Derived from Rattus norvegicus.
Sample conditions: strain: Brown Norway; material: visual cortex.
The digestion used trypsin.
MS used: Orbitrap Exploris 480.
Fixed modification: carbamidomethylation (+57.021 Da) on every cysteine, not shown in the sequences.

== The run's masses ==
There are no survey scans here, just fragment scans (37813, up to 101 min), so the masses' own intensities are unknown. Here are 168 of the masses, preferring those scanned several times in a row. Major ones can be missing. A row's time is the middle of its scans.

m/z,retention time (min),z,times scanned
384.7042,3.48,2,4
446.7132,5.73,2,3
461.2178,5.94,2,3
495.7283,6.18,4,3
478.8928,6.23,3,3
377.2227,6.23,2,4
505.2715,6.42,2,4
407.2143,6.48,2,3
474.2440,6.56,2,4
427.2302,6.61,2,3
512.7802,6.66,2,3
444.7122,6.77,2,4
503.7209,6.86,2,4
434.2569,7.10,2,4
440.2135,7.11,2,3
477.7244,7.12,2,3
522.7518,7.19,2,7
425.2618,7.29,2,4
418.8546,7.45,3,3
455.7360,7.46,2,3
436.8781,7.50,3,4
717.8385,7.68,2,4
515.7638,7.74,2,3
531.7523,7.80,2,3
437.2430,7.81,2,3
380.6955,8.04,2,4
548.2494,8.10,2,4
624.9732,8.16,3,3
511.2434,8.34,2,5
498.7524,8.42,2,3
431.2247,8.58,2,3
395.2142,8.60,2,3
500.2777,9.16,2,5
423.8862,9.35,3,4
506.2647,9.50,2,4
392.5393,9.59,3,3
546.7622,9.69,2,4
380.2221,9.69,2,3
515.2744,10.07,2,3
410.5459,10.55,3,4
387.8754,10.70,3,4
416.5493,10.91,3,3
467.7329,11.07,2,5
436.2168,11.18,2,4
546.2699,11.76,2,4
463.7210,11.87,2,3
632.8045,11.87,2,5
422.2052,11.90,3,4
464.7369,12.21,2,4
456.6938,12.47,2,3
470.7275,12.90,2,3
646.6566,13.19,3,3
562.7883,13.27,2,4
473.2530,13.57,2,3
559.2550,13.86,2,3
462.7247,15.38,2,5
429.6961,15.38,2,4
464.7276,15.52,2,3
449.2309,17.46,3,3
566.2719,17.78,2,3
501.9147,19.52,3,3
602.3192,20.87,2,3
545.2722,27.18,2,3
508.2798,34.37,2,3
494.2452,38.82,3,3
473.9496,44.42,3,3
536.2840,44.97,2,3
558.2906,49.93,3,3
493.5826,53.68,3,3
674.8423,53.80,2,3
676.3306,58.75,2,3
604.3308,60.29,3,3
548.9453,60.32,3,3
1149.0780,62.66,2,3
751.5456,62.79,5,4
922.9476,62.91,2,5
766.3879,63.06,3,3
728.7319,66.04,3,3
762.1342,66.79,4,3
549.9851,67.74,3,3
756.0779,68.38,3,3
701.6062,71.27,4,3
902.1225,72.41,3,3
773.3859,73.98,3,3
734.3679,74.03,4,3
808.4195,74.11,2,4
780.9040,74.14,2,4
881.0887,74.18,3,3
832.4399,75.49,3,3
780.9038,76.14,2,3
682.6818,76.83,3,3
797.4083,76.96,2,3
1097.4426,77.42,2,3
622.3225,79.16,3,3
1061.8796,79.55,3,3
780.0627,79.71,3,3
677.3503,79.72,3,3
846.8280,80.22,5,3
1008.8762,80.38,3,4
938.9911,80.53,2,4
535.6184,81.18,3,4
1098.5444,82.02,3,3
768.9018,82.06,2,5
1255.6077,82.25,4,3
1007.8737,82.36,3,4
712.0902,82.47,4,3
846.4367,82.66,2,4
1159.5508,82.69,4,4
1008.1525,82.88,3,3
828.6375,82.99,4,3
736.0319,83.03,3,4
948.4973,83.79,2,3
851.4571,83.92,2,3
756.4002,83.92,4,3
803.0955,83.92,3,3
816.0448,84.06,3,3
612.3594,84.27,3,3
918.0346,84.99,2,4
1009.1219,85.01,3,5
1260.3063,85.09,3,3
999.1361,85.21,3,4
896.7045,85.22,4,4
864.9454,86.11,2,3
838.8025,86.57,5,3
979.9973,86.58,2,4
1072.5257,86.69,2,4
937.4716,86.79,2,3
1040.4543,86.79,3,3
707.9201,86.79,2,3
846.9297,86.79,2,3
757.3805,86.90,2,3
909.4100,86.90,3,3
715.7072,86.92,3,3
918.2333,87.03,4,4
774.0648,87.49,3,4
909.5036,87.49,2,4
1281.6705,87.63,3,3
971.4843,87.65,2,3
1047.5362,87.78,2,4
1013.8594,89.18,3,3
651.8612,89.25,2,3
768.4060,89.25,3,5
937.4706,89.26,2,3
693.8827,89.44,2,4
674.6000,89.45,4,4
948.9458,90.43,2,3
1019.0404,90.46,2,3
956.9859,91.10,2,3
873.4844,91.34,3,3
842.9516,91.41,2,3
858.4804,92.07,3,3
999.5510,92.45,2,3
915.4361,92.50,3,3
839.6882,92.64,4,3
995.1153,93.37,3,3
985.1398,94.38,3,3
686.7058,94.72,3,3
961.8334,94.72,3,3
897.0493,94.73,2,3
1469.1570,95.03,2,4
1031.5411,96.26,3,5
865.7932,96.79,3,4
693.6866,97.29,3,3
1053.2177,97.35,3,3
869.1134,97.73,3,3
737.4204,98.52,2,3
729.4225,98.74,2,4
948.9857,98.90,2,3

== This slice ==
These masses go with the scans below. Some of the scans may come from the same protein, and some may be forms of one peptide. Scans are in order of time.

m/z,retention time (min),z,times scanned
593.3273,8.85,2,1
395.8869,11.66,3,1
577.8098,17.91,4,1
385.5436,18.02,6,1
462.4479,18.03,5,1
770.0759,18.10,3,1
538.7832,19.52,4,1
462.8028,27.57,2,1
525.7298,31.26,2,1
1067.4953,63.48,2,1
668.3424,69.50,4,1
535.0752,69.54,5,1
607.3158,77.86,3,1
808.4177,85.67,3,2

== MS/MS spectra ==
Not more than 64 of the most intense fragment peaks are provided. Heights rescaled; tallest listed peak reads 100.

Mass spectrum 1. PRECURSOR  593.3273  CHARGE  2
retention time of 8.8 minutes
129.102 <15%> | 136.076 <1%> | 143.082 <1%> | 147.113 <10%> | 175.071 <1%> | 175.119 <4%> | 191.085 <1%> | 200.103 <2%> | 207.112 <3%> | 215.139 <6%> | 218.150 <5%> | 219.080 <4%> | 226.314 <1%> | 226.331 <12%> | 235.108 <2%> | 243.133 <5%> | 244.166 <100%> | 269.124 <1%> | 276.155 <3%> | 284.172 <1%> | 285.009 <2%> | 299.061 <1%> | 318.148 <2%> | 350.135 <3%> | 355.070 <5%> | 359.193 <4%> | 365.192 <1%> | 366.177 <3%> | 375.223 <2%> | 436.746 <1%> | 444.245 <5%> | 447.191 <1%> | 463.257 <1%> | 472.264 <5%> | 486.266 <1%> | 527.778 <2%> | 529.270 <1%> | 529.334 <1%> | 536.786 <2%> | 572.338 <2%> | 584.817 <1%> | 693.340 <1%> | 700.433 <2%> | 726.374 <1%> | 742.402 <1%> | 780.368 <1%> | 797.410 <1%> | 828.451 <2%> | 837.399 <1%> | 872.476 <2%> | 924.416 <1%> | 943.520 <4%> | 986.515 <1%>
Possible sequences:
1) LEAGDKKPEAK: very high
Source protein: NADH dehydrogenase [ubiquinone] iron-sulfur protein 3, mitochondrial (Ndufs3, D3ZG43)
Annotated peaks: 129.102 (y1-H2O), 147.113 (y1), 215.139 (a2), 218.150 (y2), 243.133 (b2), 436.746 (y8++), 444.245 (y4), 463.257 (y9-H2O++), 472.264 (y9++), 527.778 (y10-H2O++), 536.786 (y10++), 572.338 (y5), 584.817 (precursor-NH3++), 700.433 (y6), 742.402 (b7), 872.476 (y8), 943.520 (y9)

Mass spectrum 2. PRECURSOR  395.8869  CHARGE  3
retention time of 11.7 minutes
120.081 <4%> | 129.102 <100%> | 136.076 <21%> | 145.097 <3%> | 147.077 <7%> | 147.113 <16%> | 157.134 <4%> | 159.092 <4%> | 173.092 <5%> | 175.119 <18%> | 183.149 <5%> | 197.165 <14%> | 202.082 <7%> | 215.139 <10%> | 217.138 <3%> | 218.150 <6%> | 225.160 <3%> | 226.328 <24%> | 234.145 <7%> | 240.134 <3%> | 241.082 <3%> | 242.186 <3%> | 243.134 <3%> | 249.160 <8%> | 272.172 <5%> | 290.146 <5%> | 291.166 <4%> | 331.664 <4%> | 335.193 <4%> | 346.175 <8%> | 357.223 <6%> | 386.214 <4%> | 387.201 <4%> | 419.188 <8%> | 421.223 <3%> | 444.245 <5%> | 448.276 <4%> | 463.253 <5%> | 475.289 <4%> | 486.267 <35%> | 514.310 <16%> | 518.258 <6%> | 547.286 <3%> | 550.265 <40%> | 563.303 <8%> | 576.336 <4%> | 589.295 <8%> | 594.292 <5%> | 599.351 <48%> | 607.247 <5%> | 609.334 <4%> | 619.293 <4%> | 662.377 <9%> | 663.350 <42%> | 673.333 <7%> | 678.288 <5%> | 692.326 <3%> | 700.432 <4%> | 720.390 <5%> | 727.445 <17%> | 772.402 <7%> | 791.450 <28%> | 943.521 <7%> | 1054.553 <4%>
Same neutral mass as scan 1, in a different charge state, but 3 min later. Shared peaks include scan 1's b2, y1, y2, y4, y6 and y9.
Possible sequences:
1) LEAGDKKPEAK: high
Source protein: NADH dehydrogenase [ubiquinone] iron-sulfur protein 3, mitochondrial (Ndufs3, D3ZG43)
Annotated peaks: 129.102 (y1-H2O), 147.113 (y1), 215.139 (a2), 218.150 (y2), 243.134 (b2), 444.245 (y4), 700.432 (y6), 943.521 (y9), 1054.553 (y10-H2O)

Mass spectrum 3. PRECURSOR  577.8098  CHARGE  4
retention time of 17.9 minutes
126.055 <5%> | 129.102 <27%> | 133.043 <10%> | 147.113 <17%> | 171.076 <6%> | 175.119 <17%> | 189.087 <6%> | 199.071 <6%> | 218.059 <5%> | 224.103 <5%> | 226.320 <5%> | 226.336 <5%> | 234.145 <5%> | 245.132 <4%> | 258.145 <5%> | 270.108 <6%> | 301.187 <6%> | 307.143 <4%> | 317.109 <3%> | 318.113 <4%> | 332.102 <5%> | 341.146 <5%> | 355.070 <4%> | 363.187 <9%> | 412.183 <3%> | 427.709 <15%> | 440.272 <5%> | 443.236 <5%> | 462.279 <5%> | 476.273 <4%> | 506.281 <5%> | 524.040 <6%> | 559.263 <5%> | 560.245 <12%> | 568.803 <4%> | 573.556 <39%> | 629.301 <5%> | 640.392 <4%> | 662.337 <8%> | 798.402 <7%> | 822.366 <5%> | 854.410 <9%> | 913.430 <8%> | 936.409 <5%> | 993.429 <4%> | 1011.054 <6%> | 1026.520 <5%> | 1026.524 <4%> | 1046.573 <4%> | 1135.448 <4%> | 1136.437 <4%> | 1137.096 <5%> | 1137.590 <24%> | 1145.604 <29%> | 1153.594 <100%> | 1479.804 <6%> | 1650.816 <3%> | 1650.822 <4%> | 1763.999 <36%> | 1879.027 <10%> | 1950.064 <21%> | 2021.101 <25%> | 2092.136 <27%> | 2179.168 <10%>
Possible sequences:
1) ESAAADKRPTVRPSSDVTHKR: very high
Source protein: NADH dehydrogenase [ubiquinone] iron-sulfur protein 3, mitochondrial (Ndufs3, D3ZG43)
Annotated peaks: 175.119 (y1), 189.087 (a2), 199.071 (b2-H2O), 270.108 (b3-H2O), 341.146 (b4-H2O), 412.183 (b5-H2O), 440.272 (y3), 573.556 (precursor-NH3++++), 640.392 (y5), 1011.054 (y18++), 1026.524 (y9), 1046.573 (y19++), 1479.804 (y13), 1650.822 (b16-H2O), 1763.999 (y15), 1879.027 (y16), 1950.064 (y17), 2021.101 (y18), 2092.136 (y19), 2179.168 (y20)

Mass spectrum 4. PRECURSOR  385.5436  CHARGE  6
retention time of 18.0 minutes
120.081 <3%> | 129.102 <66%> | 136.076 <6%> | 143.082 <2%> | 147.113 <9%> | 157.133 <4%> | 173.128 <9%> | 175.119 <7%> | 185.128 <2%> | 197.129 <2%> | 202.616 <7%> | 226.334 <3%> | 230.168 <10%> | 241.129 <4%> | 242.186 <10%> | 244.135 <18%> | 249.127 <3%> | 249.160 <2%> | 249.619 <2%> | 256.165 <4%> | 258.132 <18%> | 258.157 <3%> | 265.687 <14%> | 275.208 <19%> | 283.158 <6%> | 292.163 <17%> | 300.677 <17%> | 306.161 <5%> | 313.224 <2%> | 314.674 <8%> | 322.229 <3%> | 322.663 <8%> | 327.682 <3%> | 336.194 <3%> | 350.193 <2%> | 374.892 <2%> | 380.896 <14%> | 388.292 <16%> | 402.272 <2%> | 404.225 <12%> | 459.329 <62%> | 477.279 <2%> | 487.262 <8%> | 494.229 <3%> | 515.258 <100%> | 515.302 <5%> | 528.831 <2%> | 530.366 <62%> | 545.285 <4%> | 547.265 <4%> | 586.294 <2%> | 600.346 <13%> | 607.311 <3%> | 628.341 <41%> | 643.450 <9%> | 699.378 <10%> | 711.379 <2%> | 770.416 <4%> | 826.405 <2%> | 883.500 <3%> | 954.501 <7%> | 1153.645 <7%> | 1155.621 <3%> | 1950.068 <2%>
Possible sequences:
1) ESAAADKRPTVRPSSDVTHKR: low
Source protein: NADH dehydrogenase [ubiquinone] iron-sulfur protein 3, mitochondrial (Ndufs3, D3ZG43), if the peptide is right
Annotated peaks: 175.119 (y1), 826.405 (b16-NH3++), 1950.068 (y17)

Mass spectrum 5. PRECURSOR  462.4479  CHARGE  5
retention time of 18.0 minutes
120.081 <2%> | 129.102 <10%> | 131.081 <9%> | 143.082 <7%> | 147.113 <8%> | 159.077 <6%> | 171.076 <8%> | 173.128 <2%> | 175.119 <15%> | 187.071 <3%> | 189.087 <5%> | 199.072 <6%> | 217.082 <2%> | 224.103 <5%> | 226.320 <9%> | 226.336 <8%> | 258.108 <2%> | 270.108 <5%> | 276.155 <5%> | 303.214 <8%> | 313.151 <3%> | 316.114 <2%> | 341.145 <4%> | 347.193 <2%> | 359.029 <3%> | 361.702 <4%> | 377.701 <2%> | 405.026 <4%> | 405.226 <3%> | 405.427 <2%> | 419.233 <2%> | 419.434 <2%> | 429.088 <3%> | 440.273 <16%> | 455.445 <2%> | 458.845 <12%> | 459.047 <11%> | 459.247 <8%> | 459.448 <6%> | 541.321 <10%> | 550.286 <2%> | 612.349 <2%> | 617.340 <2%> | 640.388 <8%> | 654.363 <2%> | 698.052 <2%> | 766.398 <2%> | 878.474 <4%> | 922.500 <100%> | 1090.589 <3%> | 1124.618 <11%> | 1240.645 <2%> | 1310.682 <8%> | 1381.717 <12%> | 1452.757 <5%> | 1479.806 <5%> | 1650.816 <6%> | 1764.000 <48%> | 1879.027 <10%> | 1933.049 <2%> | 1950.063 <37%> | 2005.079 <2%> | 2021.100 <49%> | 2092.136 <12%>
Same neutral mass as scan 3, at another charge and at about the same time. The peaks in common include scan 3's y3, y5, y13, y15, y16, y17, y18 and y19.
Possible sequences:
1) ESAAADKRPTVRPSSDVTHKR: very high
Source protein: NADH dehydrogenase [ubiquinone] iron-sulfur protein 3, mitochondrial (Ndufs3, D3ZG43)
Annotated peaks: 131.081 (int(SA-CO)), 143.082 (int(AA)), 159.077 (int(SA)), 175.119 (y1), 187.071 (int(AD)), 189.087 (a2), 199.072 (b2-H2O), 217.082 (b2), 258.108 (int(AAD)), 270.108 (b3-H2O), 303.214 (y2), 341.145 (b4-H2O), 405.026 (y18^5), 405.226 (y18^5 isotope), 405.427 (y18^5 2nd isotope), 419.233 (y19^5), 419.434 (y19^5 isotope), 440.273 (y3), 458.845 (precursor-H2O^5), 459.047 (precursor-NH3^5), 459.247 (precursor-NH3^5 isotope), 459.448 (precursor-NH3^5 2nd isotope), 541.321 (y4), 640.388 (y5), 698.052 (y19+++), 1479.806 (y13), 1650.816 (b16-H2O), 1764.000 (y15), 1879.027 (y16), 1933.049 (y17-NH3), 1950.063 (y17), 2021.100 (y18), 2092.136 (y19)

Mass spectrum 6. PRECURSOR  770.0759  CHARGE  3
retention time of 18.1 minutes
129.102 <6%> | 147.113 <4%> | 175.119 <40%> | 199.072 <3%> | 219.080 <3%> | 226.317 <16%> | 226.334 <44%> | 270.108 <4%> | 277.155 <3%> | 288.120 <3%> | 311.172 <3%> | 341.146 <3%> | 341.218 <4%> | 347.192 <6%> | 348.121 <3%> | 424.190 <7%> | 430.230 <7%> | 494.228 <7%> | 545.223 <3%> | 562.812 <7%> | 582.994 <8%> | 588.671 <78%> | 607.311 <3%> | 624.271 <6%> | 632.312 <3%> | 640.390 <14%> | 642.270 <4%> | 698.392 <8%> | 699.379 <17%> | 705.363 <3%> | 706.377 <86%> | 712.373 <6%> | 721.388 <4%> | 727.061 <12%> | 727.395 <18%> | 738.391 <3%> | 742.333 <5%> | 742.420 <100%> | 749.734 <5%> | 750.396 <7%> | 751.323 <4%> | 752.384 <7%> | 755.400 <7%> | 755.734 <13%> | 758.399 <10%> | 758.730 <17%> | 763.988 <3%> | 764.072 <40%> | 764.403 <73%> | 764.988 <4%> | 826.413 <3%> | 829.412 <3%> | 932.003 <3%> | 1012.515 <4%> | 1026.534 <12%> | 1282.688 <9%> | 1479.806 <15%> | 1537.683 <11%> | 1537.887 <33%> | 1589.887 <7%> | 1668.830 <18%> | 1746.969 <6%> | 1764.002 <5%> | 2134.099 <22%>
Same neutral mass as scan 5, in a different charge state and at about the same time. The peaks in common include that scan's y1, y5, y13 and y15.
Possible sequences:
1) ESAAADKRPTVRPSSDVTHKR: high
Source protein: NADH dehydrogenase [ubiquinone] iron-sulfur protein 3, mitochondrial (Ndufs3, D3ZG43)
Annotated peaks: 175.119 (y1), 199.072 (b2-H2O), 270.108 (b3-H2O), 288.120 (b3), 341.146 (b4-H2O), 545.223 (b6), 640.390 (y5), 727.061 (y20+++), 727.395 (y20+++ isotope), 738.391 (y6-NH3), 764.072 (precursor-H2O+++), 764.403 (precursor-NH3+++), 826.413 (b16-NH3++), 829.412 (b8), 1026.534 (y9), 1282.688 (b12), 1479.806 (y13), 1668.830 (b16), 1746.969 (y15-NH3), 1764.002 (y15), 2134.099 (b20)

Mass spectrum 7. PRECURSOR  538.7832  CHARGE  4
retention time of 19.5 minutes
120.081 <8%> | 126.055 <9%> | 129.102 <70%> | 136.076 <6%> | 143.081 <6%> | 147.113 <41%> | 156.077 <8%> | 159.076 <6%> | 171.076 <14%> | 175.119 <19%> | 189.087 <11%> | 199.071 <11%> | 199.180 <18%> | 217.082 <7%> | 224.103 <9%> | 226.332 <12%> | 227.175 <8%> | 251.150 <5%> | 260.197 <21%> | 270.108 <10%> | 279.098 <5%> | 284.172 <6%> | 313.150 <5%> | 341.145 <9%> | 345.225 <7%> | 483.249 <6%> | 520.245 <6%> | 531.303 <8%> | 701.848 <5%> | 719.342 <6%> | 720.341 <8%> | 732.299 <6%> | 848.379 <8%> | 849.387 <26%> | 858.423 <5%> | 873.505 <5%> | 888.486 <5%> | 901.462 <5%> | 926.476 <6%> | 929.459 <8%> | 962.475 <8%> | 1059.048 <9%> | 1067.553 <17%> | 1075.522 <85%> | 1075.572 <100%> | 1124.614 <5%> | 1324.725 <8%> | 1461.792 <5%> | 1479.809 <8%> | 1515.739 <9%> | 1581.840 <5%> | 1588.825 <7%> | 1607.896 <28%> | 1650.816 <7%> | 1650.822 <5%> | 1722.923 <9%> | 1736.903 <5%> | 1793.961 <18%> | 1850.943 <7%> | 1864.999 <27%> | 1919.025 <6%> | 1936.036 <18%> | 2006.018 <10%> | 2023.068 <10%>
Relative to scan 5, the neutral mass is about 156.10 Da lighter. The peaks in common include that scan's b2. Shifted by that mass: that scan's y2 to 147.113 (y1 here), y3 to 284.172 (y2 here), y15 to 1607.896 (y14 here), y16 to 1722.923 (y15 here), y17 to 1793.961 (y16 here).
Possible sequences:
1) ESAAADKRPTVRPSSDVTHK: very high
Source protein: NADH dehydrogenase [ubiquinone] iron-sulfur protein 3, mitochondrial (Ndufs3, D3ZG43)
Annotated peaks: 129.102 (y1-H2O), 147.113 (y1), 189.087 (a2), 199.071 (b2-H2O), 217.082 (b2), 270.108 (b3-H2O), 284.172 (y2), 341.145 (b4-H2O), 888.486 (y16-H2O++), 926.476 (b9), 1461.792 (y13-H2O), 1479.809 (y13), 1607.896 (y14), 1650.822 (b16-H2O), 1722.923 (y15), 1793.961 (y16), 1850.943 (b18-H2O), 1864.999 (y17), 1919.025 (y18-NH3), 1936.036 (y18), 2006.018 (b19), 2023.068 (y19)

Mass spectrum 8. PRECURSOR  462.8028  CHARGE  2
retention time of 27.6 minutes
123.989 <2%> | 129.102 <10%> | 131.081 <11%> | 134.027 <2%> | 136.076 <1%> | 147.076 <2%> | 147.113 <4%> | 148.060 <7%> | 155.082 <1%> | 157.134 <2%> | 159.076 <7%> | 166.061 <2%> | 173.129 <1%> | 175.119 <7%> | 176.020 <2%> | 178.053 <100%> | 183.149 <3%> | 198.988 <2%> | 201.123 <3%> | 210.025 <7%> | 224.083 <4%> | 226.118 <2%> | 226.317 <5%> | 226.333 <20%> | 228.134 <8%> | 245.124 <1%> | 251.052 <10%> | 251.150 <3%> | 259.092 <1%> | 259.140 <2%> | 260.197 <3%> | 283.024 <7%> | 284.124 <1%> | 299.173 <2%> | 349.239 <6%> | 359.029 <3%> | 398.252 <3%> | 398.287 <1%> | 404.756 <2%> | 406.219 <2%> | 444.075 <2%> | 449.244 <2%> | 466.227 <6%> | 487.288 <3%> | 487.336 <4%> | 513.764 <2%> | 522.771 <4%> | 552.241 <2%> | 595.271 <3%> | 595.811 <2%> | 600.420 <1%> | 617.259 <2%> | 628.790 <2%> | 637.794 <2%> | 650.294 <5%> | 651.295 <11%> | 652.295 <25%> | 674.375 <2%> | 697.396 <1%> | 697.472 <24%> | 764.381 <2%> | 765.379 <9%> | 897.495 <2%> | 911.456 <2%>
Possible sequences:
1) VQPIKLAR: high
Source protein: Small ribosomal subunit protein eS28 (Rps28, P62859)
Annotated peaks: 175.119 (y1), 228.134 (b2), 349.239 (y6++), 404.756 (y7-NH3++), 487.336 (y4), 600.420 (y5), 697.472 (y6)

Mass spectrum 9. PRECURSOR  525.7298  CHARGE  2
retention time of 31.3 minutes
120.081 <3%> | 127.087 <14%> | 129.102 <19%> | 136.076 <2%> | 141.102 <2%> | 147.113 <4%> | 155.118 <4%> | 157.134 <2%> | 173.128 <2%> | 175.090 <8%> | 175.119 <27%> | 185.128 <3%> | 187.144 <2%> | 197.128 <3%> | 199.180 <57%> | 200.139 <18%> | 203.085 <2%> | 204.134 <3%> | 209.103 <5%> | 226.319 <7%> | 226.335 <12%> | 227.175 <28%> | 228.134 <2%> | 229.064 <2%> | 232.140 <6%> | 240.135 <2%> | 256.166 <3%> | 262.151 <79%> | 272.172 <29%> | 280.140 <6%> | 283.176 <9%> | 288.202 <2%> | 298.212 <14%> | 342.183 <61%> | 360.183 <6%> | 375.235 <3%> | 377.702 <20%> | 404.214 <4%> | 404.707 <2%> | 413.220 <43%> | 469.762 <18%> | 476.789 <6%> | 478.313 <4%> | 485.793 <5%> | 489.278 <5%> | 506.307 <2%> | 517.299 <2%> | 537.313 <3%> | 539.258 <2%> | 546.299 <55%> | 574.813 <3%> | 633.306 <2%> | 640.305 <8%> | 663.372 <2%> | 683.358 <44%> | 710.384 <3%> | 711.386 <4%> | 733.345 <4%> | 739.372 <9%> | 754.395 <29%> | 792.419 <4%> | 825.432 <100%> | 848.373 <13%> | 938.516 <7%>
Possible sequences: unassigned

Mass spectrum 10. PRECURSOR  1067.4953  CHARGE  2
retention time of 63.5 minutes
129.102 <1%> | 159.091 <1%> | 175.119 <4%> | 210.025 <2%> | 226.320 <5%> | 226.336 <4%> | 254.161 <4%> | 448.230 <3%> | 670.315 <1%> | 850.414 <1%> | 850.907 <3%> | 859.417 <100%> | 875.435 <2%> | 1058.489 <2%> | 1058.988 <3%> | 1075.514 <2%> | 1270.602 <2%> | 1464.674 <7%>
Possible sequences:
1) EATDPRPYEAENAIESWR: high
Source protein: F-actin-capping protein subunit alpha-2 (Capza2, Q3T1K5)
Annotated peaks: 159.091 (W immonium), 175.119 (y1), 254.161 (int(PR)), 448.230 (y3), 670.315 (b6), 850.414 (y14-H2O++), 850.907 (y14-NH3++), 859.417 (y14++), 875.435 (y7), 1058.489 (precursor-H2O++), 1058.988 (precursor-NH3++), 1075.514 (y9), 1464.674 (y12)

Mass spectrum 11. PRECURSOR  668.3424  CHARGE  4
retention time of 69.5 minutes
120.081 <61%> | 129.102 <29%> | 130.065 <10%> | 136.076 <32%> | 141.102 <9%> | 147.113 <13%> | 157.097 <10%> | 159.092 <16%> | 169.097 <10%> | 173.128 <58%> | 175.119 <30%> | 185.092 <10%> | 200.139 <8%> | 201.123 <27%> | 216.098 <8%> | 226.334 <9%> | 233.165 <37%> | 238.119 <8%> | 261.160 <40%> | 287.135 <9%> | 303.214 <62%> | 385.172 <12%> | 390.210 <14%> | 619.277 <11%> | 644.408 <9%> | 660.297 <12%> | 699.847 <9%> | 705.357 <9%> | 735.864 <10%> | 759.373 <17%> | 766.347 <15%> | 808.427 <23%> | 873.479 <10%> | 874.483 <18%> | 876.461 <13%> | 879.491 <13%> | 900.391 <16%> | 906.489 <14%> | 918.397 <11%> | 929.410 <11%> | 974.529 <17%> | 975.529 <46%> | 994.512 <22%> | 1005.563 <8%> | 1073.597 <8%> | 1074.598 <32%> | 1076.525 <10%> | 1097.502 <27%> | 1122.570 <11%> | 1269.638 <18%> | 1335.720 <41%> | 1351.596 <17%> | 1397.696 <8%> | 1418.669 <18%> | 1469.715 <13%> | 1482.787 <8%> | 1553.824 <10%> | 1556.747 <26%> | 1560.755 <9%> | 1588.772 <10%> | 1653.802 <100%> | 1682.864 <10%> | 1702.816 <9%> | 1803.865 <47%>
Possible sequences:
1) KFDLNSPWEAFPAYRQPPEHLK: high
Source protein: NADH dehydrogenase [ubiquinone] iron-sulfur protein 3, mitochondrial (Ndufs3, D3ZG43)
Annotated peaks: 120.081 (F immonium), 129.102 (y1-H2O), 136.076 (Y immonium), 147.113 (y1), 159.092 (W immonium), 705.357 (b6), 1335.720 (y11), 1482.787 (y12), 1553.824 (y13), 1682.864 (y14)

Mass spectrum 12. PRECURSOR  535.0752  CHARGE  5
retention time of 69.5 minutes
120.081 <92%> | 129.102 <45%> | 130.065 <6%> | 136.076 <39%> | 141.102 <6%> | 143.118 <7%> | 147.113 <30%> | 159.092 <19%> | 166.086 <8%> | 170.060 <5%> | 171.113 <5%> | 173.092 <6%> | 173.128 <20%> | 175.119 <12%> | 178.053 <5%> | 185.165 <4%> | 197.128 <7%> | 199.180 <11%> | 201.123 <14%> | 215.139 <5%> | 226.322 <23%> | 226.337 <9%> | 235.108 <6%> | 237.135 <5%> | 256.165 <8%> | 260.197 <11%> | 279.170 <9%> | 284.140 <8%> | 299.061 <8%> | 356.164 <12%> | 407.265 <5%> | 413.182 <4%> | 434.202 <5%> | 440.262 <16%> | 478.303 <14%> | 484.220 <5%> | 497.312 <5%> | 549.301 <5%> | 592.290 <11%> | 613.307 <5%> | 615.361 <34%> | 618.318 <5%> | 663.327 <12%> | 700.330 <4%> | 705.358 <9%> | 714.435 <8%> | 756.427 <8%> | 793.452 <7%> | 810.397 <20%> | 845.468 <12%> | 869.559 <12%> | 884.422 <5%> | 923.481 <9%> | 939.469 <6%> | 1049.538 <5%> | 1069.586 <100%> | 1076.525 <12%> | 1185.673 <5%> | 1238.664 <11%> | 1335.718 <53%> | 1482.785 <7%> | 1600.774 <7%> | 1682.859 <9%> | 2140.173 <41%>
Possible sequences:
1) KFDLNSPWEAFPAYRQPPEHLK at M+1: high
Source protein: NADH dehydrogenase [ubiquinone] iron-sulfur protein 3, mitochondrial (Ndufs3, D3ZG43)
Annotated peaks: 120.081 (F immonium), 129.102 (y1-H2O), 136.076 (Y immonium), 147.113 (y1), 159.092 (W immonium), 260.197 (y2), 413.182 (int(PWE)), 484.220 (int(PWEA)), 618.318 (b5), 705.358 (b6), 1238.664 (y10), 1335.718 (y11), 1482.785 (y12), 1682.859 (y14)

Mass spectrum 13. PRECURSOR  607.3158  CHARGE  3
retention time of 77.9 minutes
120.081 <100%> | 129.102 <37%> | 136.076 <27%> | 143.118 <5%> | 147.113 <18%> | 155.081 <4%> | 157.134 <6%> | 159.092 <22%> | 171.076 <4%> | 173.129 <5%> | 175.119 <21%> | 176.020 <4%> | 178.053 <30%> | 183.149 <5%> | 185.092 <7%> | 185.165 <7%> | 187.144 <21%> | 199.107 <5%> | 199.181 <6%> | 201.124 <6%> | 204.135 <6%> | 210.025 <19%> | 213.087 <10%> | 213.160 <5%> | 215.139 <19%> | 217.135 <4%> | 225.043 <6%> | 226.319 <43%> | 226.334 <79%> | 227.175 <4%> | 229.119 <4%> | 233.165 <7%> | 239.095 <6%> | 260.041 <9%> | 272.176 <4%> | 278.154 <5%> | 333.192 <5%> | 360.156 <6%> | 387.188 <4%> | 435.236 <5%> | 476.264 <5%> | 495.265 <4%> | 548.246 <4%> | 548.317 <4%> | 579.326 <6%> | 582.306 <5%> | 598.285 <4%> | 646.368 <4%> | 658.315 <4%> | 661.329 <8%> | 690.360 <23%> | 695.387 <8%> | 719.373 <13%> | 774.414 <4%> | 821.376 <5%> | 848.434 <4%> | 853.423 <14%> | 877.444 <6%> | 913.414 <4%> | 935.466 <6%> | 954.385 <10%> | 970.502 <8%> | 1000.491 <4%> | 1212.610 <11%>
Possible sequences:
1) FPSHLLFTSASGELWK: high
Source protein: Opposite strand transcription unit to Stag3 (Castor2, A6J0K8)
Annotated peaks: 120.081 (F immonium), 129.102 (y1-H2O), 147.113 (y1), 159.092 (W immonium), 217.135 (a2), 333.192 (y2), 387.188 (int(SGEL)), 435.236 (int(PSHL)), 548.317 (int(PSHLL)), 582.306 (b5), 695.387 (b6), 719.373 (y6), 877.444 (y8)

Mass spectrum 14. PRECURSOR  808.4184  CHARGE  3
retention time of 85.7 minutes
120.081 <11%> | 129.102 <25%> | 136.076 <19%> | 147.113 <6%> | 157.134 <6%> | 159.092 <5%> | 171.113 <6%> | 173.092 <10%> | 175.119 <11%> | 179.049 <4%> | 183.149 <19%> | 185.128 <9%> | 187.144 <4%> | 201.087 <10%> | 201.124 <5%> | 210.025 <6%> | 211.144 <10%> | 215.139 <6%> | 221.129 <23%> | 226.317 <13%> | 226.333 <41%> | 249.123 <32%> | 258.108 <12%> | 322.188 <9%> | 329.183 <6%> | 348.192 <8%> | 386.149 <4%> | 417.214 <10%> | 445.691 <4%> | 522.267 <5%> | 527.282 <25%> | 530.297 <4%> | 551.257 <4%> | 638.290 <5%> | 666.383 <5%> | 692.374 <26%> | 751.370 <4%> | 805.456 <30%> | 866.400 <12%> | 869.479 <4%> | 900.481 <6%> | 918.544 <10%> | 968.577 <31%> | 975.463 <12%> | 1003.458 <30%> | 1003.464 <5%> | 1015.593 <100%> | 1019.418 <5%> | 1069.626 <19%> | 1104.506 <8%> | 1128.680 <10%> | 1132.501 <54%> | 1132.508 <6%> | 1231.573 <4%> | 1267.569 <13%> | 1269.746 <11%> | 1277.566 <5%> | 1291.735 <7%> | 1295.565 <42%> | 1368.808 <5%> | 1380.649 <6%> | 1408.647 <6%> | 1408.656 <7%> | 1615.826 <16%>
Possible sequences: unknown

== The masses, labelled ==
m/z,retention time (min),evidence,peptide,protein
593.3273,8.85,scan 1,LEAGDKKPEAK,Ndufs3
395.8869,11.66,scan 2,LEAGDKKPEAK,Ndufs3
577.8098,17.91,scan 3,ESAAADKRPTVRPSSDVTHKR,Ndufs3
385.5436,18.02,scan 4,ESAAADKRPTVRPSSDVTHKR (uncertain),"Ndufs3, if the peptide is right"
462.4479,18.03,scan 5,ESAAADKRPTVRPSSDVTHKR,Ndufs3
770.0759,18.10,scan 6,ESAAADKRPTVRPSSDVTHKR,Ndufs3
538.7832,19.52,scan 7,ESAAADKRPTVRPSSDVTHK,Ndufs3
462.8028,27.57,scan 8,VQPIKLAR,Rps28
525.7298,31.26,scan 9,no label,-
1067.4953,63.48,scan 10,EATDPRPYEAENAIESWR,Capza2
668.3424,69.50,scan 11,KFDLNSPWEAFPAYRQPPEHLK,Ndufs3
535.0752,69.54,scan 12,KFDLNSPWEAFPAYRQPPEHLK at M+1,Ndufs3
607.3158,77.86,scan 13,FPSHLLFTSASGELWK,Castor2
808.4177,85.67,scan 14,no label,-

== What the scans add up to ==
- Scans 1, 2, 3, 5, 6, 7, 11 and 12: 4 peptides of NADH dehydrogenase [ubiquinone] iron-sulfur protein 3, mitochondrial (Ndufs3, D3ZG43). These scans cover residues 118-138 and 313-345 of its 345 residues. Scan 4 may belong here too.